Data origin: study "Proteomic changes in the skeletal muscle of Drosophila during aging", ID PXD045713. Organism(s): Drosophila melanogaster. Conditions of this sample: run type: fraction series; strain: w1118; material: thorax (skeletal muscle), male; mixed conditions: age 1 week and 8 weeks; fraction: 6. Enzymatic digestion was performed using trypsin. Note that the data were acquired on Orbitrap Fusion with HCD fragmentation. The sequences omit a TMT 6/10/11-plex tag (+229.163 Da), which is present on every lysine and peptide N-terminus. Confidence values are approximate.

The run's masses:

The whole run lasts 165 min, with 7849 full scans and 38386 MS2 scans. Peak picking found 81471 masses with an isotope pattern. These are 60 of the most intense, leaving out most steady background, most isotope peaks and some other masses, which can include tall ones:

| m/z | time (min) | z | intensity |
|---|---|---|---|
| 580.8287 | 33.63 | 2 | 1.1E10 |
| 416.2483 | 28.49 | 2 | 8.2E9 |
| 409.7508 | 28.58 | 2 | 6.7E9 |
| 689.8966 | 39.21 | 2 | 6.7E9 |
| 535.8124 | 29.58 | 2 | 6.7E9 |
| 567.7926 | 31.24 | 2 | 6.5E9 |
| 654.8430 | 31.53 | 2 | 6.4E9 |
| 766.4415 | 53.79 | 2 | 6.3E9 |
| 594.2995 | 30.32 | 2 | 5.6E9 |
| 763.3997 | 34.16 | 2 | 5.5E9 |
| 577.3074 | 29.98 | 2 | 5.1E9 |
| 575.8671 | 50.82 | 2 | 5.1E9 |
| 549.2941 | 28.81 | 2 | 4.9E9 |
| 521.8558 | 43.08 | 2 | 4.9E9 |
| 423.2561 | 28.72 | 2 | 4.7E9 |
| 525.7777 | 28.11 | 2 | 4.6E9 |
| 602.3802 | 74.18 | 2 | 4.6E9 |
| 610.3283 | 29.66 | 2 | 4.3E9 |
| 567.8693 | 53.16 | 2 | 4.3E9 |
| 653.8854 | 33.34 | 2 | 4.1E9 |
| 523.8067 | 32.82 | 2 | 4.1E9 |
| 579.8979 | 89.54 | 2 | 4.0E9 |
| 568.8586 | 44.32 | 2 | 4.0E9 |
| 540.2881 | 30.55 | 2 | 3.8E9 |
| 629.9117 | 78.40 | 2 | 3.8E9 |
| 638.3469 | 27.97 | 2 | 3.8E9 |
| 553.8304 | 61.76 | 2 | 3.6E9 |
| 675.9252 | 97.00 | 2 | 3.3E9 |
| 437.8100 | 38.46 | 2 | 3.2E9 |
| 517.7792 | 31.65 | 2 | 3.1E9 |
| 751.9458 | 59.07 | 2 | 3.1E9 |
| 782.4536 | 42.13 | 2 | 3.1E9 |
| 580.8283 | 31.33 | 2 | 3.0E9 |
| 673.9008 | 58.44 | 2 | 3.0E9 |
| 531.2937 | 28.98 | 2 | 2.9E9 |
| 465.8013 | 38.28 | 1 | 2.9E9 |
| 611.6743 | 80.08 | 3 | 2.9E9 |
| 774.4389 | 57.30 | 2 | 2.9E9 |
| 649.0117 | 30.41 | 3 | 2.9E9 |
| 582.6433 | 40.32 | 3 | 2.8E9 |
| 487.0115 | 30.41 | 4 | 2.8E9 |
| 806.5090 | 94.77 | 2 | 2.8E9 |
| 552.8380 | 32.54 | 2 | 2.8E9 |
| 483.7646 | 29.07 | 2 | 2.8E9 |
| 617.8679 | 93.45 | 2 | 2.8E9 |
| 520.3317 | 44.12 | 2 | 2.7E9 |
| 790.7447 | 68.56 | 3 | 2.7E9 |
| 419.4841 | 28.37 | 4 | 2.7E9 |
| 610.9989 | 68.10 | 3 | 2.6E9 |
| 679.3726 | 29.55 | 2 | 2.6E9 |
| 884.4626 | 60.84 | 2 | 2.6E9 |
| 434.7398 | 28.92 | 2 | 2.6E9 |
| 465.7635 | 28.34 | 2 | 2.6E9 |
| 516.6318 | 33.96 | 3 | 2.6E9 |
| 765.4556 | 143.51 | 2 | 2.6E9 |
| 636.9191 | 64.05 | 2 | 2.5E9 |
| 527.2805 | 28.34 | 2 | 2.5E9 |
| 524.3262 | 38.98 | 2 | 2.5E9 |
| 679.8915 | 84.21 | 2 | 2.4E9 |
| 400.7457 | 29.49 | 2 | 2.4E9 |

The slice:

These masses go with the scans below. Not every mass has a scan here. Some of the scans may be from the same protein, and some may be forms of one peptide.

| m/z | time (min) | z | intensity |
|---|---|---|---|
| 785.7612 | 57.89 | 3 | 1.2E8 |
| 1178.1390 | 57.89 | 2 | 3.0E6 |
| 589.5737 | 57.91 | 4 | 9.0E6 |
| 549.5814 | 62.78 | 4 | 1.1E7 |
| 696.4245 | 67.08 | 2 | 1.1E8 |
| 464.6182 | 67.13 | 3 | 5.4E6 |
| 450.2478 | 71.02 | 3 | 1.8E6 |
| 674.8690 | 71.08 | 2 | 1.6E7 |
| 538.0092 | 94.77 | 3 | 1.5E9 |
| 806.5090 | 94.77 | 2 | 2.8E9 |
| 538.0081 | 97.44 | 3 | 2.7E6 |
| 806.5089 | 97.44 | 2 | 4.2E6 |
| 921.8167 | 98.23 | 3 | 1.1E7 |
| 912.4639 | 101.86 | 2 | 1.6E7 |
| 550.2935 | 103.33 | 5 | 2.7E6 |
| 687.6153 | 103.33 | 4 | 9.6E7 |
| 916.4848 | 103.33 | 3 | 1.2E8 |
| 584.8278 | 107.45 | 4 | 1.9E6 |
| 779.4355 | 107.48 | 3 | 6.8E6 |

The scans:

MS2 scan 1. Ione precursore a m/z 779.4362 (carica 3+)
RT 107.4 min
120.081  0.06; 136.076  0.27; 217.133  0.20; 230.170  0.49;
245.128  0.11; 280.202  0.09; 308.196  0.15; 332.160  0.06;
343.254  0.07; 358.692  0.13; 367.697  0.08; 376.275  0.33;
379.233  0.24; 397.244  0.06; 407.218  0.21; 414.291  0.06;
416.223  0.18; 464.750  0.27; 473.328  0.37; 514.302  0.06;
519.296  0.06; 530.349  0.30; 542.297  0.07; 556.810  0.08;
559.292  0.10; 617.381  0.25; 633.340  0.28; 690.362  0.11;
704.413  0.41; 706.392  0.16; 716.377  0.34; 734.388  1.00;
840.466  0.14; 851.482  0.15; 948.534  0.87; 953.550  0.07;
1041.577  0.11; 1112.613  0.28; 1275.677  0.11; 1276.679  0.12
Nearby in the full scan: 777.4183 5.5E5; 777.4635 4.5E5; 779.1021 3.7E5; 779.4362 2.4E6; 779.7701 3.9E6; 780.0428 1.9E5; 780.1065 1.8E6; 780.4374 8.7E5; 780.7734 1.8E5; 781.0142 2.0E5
Peptide call: TTSNTPPLAYIPFSSGPK, probability 0.99
Assigned peaks: 120.081 = Imm-F, 136.076 = Imm-Y, 217.133 = int. PF-CO, 230.170 = intact tag, 245.128 = int. PF, 308.196 = int. PPL, 332.160 = int. PFS, 376.275 = y1, 379.233 = int. PPLA, 473.328 = y2, 519.296 = b3, 530.349 = y3, 542.297 = int. PPLAY, 617.381 = y4, 633.340 = b4, 704.413 = y5, 706.392 = a5, 716.377 = b5-H2O, 734.388 = b5, 851.482 = y6, 948.534 = y7, 1041.577 = b8, 1112.613 = b9, 1275.677 = b10, 1276.679 = b10 isotope

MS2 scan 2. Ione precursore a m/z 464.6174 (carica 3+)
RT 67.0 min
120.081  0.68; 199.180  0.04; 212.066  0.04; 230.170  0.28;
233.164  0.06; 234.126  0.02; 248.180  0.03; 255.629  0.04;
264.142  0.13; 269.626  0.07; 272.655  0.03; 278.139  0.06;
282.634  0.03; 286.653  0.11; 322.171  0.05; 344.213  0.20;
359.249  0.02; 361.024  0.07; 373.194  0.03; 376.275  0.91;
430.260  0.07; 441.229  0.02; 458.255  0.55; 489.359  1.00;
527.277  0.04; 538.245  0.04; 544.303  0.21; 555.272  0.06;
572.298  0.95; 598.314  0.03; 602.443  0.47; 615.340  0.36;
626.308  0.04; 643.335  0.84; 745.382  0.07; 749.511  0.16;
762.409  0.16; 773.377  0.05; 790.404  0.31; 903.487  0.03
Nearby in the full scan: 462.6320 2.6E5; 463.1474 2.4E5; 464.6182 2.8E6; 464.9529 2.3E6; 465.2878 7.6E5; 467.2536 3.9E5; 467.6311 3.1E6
Peptide call: NNNAFLLK, probability 0.99
Assigned peaks: 120.081 = Imm-F, 230.170 = intact tag, 344.213 = b1, 359.249 = y1-NH3, 376.275 = y1, 430.260 = a2, 441.229 = b2-NH3, 458.255 = b2, 489.359 = y2, 544.303 = a3, 555.272 = b3-NH3, 572.298 = b3, 602.443 = y3, 615.340 = a4, 626.308 = b4-NH3, 643.335 = b4, 749.511 = y4, 762.409 = a5, 773.377 = b5-NH3, 790.404 = b5, 903.487 = b6

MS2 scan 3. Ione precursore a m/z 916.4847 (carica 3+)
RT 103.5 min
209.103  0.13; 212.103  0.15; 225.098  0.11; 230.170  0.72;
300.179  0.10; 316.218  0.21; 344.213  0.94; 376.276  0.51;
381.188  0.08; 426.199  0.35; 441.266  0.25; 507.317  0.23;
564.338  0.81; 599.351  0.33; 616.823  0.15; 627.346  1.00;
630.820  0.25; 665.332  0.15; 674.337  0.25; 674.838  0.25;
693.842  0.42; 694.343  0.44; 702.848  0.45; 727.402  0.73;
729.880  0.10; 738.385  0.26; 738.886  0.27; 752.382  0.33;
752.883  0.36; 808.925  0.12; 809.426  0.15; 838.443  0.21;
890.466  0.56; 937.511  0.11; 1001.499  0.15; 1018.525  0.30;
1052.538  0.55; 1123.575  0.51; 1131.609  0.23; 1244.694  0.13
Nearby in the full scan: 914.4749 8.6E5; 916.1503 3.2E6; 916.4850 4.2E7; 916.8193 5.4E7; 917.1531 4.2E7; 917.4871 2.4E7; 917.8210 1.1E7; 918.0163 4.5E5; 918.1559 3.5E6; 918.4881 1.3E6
Peptide call: NPWPNVDAHSGVLLQYYGMK, probability 0.99
Assigned peaks: 209.103 = int. AH, 212.103 = int. PN, 225.098 = int. HS, 230.170 = intact tag, 316.218 = a1, 344.213 = b1, 376.276 = y1, 381.188 = int. HSGV, 426.199 = int. PNVD, 441.266 = b2, 507.317 = y2, 564.338 = y3, 599.351 = a3, 627.346 = b3, 630.820 = b9^2+, 665.332 = b10-H2O^2+, 674.337 = b10^2+, 674.838 = b10^2+ isotope, 693.842 = b11-H2O^2+, 694.343 = b11-H2O^2+ isotope, 702.848 = b11^2+, 727.402 = y4, 752.382 = b12^2+, 752.883 = b12^2+ isotope, 808.925 = b13^2+, 809.426 = b13^2+ isotope, 838.443 = b5, 890.466 = y5, 937.511 = b6, 1001.499 = y6-NH3, 1018.525 = y6, 1052.538 = b7, 1123.575 = b8, 1131.609 = y7, 1244.694 = y8

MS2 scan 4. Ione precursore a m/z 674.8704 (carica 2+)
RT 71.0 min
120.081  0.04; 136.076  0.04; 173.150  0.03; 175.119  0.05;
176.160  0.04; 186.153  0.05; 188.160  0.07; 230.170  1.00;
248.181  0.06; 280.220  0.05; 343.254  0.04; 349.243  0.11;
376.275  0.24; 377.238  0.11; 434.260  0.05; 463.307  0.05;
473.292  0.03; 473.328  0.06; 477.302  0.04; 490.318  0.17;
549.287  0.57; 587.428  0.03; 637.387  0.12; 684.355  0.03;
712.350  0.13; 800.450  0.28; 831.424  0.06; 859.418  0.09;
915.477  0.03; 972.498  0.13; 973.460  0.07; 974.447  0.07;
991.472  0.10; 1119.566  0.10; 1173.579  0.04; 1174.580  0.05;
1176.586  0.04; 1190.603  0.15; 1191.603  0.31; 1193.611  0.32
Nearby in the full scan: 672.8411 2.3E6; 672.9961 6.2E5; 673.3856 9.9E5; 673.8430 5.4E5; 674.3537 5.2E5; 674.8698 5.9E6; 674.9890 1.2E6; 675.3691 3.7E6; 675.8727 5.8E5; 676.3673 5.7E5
Peptide call: FGDYFNK, probability 0.99
Assigned peaks: 120.081 = Imm-F, 136.076 = Imm-Y, 230.170 = intact tag, 349.243 = a1, 376.275 = y1, 377.238 = b1, 434.260 = b2, 473.292 = y2-NH3, 490.318 = y2, 549.287 = b3, 637.387 = y3, 684.355 = a4, 712.350 = b4, 800.450 = y4, 831.424 = a5, 859.418 = b5, 915.477 = y5, 972.498 = y6, 973.460 = b6

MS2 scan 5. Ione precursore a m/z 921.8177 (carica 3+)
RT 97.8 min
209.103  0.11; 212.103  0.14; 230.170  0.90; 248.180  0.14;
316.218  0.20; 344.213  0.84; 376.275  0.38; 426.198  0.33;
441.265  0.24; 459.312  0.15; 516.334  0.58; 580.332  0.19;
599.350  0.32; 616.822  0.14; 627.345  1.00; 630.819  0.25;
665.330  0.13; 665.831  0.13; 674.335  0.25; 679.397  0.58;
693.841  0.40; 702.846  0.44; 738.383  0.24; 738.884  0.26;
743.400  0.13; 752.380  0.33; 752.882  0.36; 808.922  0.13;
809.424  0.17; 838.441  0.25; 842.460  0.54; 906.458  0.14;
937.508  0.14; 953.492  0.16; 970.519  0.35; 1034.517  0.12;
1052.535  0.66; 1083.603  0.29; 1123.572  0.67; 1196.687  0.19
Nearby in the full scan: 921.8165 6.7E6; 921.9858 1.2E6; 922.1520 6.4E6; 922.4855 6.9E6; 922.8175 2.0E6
Relative to scan 3, the neutral mass is about 16.00 Da heavier. Recurring here: that scan's b7, b8, b9^2+, b10^2+, b11^2+, b12^2+, b13^2+ and y1. Moved by the same mass: that scan's y3 to 580.332, y4 to 743.400, y5 to 906.458, y6 to 1034.517.
Peptide call: NPWPNVDAHSGVLLQYYGM[+15.9949]K, probability 0.99
Assigned peaks: 209.103 = int. AH, 212.103 = int. PN, 230.170 = intact tag, 316.218 = a1, 344.213 = b1, 376.275 = y1, 426.198 = int. PNVD, 441.265 = b2, 459.312 = y2-CH4SO, 516.334 = y3-CH4SO, 580.332 = y3, 599.350 = a3, 627.345 = b3, 630.819 = b9^2+, 665.330 = b10-H2O^2+, 665.831 = b10-H2O^2+ isotope, 674.335 = b10^2+, 679.397 = y4-CH4SO, 693.841 = b11-H2O^2+, 702.846 = b11^2+, 743.400 = y4, 752.380 = b12^2+, 752.882 = b12^2+ isotope, 808.922 = b13^2+, 809.424 = b13^2+ isotope, 838.441 = b5, 842.460 = y5-CH4SO, 906.458 = y5, 937.508 = b6, 970.519 = y6-CH4SO, 1034.517 = y6, 1052.535 = b7, 1083.603 = y7-CH4SO, 1123.572 = b8, 1196.687 = y8-CH4SO

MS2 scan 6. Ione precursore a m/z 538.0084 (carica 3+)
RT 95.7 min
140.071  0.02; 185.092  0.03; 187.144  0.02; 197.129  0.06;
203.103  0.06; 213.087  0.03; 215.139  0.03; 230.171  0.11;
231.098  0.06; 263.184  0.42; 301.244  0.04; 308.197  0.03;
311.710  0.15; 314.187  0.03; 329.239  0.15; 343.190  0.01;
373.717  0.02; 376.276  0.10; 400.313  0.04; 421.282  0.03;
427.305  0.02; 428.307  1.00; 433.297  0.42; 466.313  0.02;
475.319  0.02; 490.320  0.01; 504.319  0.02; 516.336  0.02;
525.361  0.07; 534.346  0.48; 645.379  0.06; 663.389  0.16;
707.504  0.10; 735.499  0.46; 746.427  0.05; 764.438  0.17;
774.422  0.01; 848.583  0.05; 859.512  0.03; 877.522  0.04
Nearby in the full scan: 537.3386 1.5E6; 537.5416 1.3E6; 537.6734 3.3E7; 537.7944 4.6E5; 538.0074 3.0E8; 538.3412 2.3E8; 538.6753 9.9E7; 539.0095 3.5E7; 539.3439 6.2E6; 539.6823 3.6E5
Peptide call: VVPPILTETGK, probability 0.99
Assigned peaks: 187.144 = int. LT-CO, 197.129 = int. VP, 203.103 = int. TE-CO, 213.087 = int. TE-H2O, 215.139 = int. LT, 230.171 = intact tag, 231.098 = int. TE, 301.244 = a1, 308.197 = int. PPI, 329.239 = b1, 373.717 = y5-H2O^2+, 376.276 = y1, 400.313 = a2, 421.282 = int. PPIL, 428.307 = b2, 433.297 = y2, 516.336 = y3-H2O, 525.361 = b3, 534.346 = y3, 645.379 = y4-H2O, 663.389 = y4, 707.504 = a5, 735.499 = b5, 746.427 = y5-H2O, 764.438 = y5, 848.583 = b6, 859.512 = y6-H2O, 877.522 = y6

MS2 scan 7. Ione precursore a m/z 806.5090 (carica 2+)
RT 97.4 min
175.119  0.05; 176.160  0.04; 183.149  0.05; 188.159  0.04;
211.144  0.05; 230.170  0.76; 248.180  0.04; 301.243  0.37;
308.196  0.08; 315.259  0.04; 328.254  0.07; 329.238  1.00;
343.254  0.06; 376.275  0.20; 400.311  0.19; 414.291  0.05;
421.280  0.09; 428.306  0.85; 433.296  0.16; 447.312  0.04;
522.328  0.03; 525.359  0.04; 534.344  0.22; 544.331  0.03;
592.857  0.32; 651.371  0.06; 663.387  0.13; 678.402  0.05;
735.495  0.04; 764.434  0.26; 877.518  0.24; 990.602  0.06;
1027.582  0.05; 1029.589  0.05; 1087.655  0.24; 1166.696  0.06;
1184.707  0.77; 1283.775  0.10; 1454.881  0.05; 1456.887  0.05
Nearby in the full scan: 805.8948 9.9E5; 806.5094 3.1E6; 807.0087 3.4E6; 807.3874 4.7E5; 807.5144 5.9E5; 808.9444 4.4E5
Same neutral mass as scan 6, at another charge, but 2 min later. Shared peaks include scan 6's b3, b5, y1, y2, y3, y4, y5 and y6.
Peptide call: VVPPILTETGK, probability 0.99
Assigned peaks: 183.149 = int. PI-CO, 211.144 = int. PI, 230.170 = intact tag, 301.243 = a1, 308.196 = int. PPI, 329.238 = b1, 376.275 = y1, 400.311 = a2, 421.280 = int. PPIL, 428.306 = b2, 433.296 = y2, 522.328 = int. PPILT, 525.359 = b3, 534.344 = y3, 544.331 = y8^2+, 592.857 = y9^2+, 651.371 = int. PPILTE, 663.387 = y4, 735.495 = b5, 764.434 = y5, 877.518 = y6, 990.602 = y7, 1087.655 = y8, 1166.696 = y9-H2O, 1184.707 = y9, 1283.775 = y10

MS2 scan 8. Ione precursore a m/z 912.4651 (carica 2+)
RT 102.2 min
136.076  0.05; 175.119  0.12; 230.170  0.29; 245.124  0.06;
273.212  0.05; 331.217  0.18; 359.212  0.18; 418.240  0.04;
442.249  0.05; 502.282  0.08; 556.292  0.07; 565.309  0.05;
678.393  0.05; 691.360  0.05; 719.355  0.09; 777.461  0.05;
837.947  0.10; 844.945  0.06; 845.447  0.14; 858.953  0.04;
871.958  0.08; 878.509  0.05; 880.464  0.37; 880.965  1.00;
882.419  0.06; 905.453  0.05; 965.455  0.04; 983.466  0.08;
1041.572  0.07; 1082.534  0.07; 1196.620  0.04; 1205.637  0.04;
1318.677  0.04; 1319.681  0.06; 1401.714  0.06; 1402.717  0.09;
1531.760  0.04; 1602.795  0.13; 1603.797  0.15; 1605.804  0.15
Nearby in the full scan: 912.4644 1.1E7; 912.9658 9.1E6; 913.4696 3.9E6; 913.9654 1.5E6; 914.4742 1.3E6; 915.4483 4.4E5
Peptide call: EM[+15.9949]NYYTVLFGVSR, probability 0.99
Assigned peaks: 136.076 = Imm-Y, 175.119 = y1, 230.170 = intact tag, 245.124 = y2-NH3, 331.217 = a1, 359.212 = b1, 418.240 = y4, 442.249 = b2-CH4SO, 556.292 = b3-CH4SO, 565.309 = y5, 678.393 = y6, 719.355 = b4-CH4SO, 777.461 = y7, 878.509 = y8, 880.464 = prec-CH4SO^2+, 882.419 = b5-CH4SO, 983.466 = b6-CH4SO, 1041.572 = y9, 1082.534 = b7-CH4SO, 1318.677 = y11, 1319.681 = y11 isotope, 1401.714 = y12-CH4SO, 1402.717 = y12-CH4SO isotope

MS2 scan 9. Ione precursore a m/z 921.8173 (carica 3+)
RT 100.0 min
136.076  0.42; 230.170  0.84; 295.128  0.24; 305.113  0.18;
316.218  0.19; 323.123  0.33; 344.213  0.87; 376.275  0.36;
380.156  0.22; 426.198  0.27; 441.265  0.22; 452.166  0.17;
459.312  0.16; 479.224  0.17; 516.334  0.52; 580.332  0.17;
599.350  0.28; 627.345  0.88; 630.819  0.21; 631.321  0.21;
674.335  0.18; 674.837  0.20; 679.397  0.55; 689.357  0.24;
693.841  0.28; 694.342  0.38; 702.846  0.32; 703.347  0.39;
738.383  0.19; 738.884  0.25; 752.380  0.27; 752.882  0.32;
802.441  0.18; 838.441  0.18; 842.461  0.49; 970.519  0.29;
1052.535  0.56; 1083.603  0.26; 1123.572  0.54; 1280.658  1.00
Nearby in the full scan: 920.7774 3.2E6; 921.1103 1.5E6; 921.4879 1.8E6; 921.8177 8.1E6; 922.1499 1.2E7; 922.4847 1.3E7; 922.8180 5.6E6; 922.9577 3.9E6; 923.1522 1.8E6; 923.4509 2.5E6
The same precursor as scan 5, but 2 min later. Recurring here: scan 5's b7, b8, b9^2+, b10^2+, b11^2+, b12^2+, y1 and y3.
Peptide call: NPWPNVDAHSGVLLQYYGM[+15.9949]K, probability 0.99
Assigned peaks: 136.076 = Imm-Y, 230.170 = intact tag, 316.218 = a1, 344.213 = b1, 376.275 = y1, 426.198 = int. PNVD, 441.265 = b2, 459.312 = y2-CH4SO, 516.334 = y3-CH4SO, 580.332 = y3, 599.350 = a3, 627.345 = b3, 630.819 = b9^2+, 631.321 = b9^2+ isotope, 674.335 = b10^2+, 674.837 = b10^2+ isotope, 679.397 = y4-CH4SO, 693.841 = b11-H2O^2+, 694.342 = b11-H2O^2+ isotope, 702.846 = b11^2+, 703.347 = b11^2+ isotope, 752.380 = b12^2+, 752.882 = b12^2+ isotope, 838.441 = b5, 842.461 = y5-CH4SO, 970.519 = y6-CH4SO, 1052.535 = b7, 1083.603 = y7-CH4SO, 1123.572 = b8

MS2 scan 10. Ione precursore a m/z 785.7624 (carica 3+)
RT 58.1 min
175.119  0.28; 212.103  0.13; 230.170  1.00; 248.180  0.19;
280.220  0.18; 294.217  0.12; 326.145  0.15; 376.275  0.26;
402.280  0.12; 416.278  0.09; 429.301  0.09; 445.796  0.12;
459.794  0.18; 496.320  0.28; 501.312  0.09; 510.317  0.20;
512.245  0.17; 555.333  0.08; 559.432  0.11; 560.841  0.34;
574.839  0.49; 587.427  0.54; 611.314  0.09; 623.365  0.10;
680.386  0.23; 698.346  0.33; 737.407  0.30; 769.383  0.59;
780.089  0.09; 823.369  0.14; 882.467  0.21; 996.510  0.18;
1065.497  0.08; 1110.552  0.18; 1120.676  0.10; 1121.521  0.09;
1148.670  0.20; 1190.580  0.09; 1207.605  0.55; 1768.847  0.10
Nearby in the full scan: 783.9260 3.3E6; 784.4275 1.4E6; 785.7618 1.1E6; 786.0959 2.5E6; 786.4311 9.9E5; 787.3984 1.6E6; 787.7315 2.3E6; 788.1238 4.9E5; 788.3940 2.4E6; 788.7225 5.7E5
Peptide call: KPFSTEPNNLASVSSYR, probability 0.99
Assigned peaks: 175.119 = y1, 212.103 = int. PN, 230.170 = intact tag, 294.217 = b1^2+, 326.145 = int. PNN, 416.278 = b3^2+, 459.794 = b4^2+, 501.312 = b5-H2O^2+, 510.317 = b5^2+, 512.245 = y4, 559.432 = a1, 574.839 = b6^2+, 587.427 = b1, 611.314 = y5, 623.365 = b7^2+, 680.386 = b8^2+, 698.346 = y6, 737.407 = b9^2+, 769.383 = y7, 780.089 = prec-NH3^3+, 882.467 = y8, 996.510 = y9, 1110.552 = y10, 1120.676 = a6, 1148.670 = b6, 1190.580 = y11-NH3, 1207.605 = y11, 1768.847 = y16

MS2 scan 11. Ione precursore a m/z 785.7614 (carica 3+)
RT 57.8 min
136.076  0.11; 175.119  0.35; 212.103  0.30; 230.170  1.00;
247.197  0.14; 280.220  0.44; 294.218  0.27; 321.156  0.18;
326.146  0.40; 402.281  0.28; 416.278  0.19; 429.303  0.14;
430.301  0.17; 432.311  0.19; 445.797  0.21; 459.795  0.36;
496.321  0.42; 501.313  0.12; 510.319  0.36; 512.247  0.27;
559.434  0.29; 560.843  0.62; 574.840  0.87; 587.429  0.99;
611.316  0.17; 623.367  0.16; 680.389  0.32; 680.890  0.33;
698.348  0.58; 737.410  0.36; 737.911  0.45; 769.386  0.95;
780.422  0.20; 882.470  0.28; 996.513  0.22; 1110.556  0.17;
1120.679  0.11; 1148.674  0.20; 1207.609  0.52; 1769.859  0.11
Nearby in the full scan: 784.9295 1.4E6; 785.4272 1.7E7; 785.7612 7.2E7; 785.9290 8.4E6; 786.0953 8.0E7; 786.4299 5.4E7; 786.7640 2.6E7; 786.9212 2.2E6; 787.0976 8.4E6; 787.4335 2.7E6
The same precursor as scan 10 and at about the same time. Recurring here: that scan's y4, y5, y6, y7, y8, y9, y10 and y11.
Peptide call: KPFSTEPNNLASVSSYR, probability 0.99
Assigned peaks: 136.076 = Imm-Y, 175.119 = y1, 212.103 = int. PN, 230.170 = intact tag, 294.218 = b1^2+, 321.156 = y2-NH3, 326.146 = int. PNN, 416.278 = b3^2+, 459.795 = b4^2+, 501.313 = b5-H2O^2+, 510.319 = b5^2+, 512.247 = y4, 559.434 = a1, 574.840 = b6^2+, 587.429 = b1, 611.316 = y5, 623.367 = b7^2+, 680.389 = b8^2+, 680.890 = b8^2+ isotope, 698.348 = y6, 737.410 = b9^2+, 737.911 = b9^2+ isotope, 769.386 = y7, 882.470 = y8, 996.513 = y9, 1110.556 = y10, 1120.679 = a6, 1148.674 = b6, 1207.609 = y11

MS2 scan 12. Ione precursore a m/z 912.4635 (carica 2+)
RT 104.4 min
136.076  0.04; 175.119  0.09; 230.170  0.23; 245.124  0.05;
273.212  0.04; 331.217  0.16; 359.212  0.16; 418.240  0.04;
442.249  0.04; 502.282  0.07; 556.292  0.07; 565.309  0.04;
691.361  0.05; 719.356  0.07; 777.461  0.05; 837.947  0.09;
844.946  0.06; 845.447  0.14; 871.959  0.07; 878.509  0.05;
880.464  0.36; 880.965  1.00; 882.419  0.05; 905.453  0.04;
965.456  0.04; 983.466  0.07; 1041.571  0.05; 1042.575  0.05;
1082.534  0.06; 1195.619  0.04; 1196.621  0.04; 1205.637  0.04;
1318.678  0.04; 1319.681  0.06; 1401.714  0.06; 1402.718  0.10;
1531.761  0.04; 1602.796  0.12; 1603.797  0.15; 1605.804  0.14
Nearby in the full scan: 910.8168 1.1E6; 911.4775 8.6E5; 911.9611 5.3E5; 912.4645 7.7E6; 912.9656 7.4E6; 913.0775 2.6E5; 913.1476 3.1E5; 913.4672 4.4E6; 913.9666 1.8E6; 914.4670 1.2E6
The same precursor as scan 8, but 2 min later. Shared peaks include that scan's b1, y1, y4, y5, y7, y8, y9 and y11.
Peptide call: EM[+15.9949]NYYTVLFGVSR, probability 0.99
Assigned peaks: 136.076 = Imm-Y, 175.119 = y1, 230.170 = intact tag, 245.124 = y2-NH3, 331.217 = a1, 359.212 = b1, 418.240 = y4, 442.249 = b2-CH4SO, 556.292 = b3-CH4SO, 565.309 = y5, 719.356 = b4-CH4SO, 777.461 = y7, 878.509 = y8, 880.464 = prec-CH4SO^2+, 882.419 = b5-CH4SO, 983.466 = b6-CH4SO, 1041.571 = y9, 1042.575 = y9 isotope, 1082.534 = b7-CH4SO, 1195.619 = b8-CH4SO, 1196.621 = b8-CH4SO isotope, 1318.678 = y11, 1319.681 = y11 isotope, 1401.714 = y12-CH4SO, 1402.718 = y12-CH4SO isotope

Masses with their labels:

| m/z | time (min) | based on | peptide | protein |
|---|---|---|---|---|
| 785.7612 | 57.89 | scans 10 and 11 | KPFSTEPNNLASVSSYR | RpL28 |
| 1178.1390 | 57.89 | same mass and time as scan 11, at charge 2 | KPFSTEPNNLASVSSYR | RpL28 |
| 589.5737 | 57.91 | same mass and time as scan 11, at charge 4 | KPFSTEPNNLASVSSYR | RpL28 |
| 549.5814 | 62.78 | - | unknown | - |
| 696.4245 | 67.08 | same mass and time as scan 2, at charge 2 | NNNAFLLK | RpL28 |
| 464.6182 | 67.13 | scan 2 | NNNAFLLK | RpL28 |
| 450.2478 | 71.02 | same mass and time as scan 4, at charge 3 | FGDYFNK | Cyp4d21 |
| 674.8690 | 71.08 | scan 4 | FGDYFNK | Cyp4d21 |
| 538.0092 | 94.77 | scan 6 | VVPPILTETGK | Cs1 |
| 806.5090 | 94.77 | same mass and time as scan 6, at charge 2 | VVPPILTETGK | Cs1 |
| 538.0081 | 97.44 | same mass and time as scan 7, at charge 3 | VVPPILTETGK | Cs1 |
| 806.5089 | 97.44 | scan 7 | VVPPILTETGK | Cs1 |
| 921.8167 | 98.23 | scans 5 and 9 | NPWPNVDAHSGVLLQYYGM[+15.9949]K | Cs1 |
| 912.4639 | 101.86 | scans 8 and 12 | EM[+15.9949]NYYTVLFGVSR | Cs1 |
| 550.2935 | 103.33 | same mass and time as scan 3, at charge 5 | NPWPNVDAHSGVLLQYYGMK | Cs1 |
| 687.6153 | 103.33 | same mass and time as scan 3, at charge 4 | NPWPNVDAHSGVLLQYYGMK | Cs1 |
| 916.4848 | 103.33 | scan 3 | NPWPNVDAHSGVLLQYYGMK | Cs1 |
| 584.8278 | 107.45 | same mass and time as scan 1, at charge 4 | TTSNTPPLAYIPFSSGPK | Cyp4d21 |
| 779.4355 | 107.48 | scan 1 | TTSNTPPLAYIPFSSGPK | Cyp4d21 |

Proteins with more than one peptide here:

- Scans 1 and 4: 2 peptides of Probable cytochrome P450 4d21 (Cyp4d21, Q9VLZ7). These scans cover residues 60-66 and 437-454 of its 511 residues.
- Scans 2, 10 and 11: 2 peptides of Large ribosomal subunit protein eL28 (RpL28, Q9VZS5). These scans cover residues 14-21 and 27-43 of its 144 residues.
- Scans 3, 5, 6, 7, 8, 9 and 12: 3 peptides of Probable citrate synthase, mitochondrial (Cs1, Q9W401). These scans cover residues 384-394 and 397-429 of its 464 residues.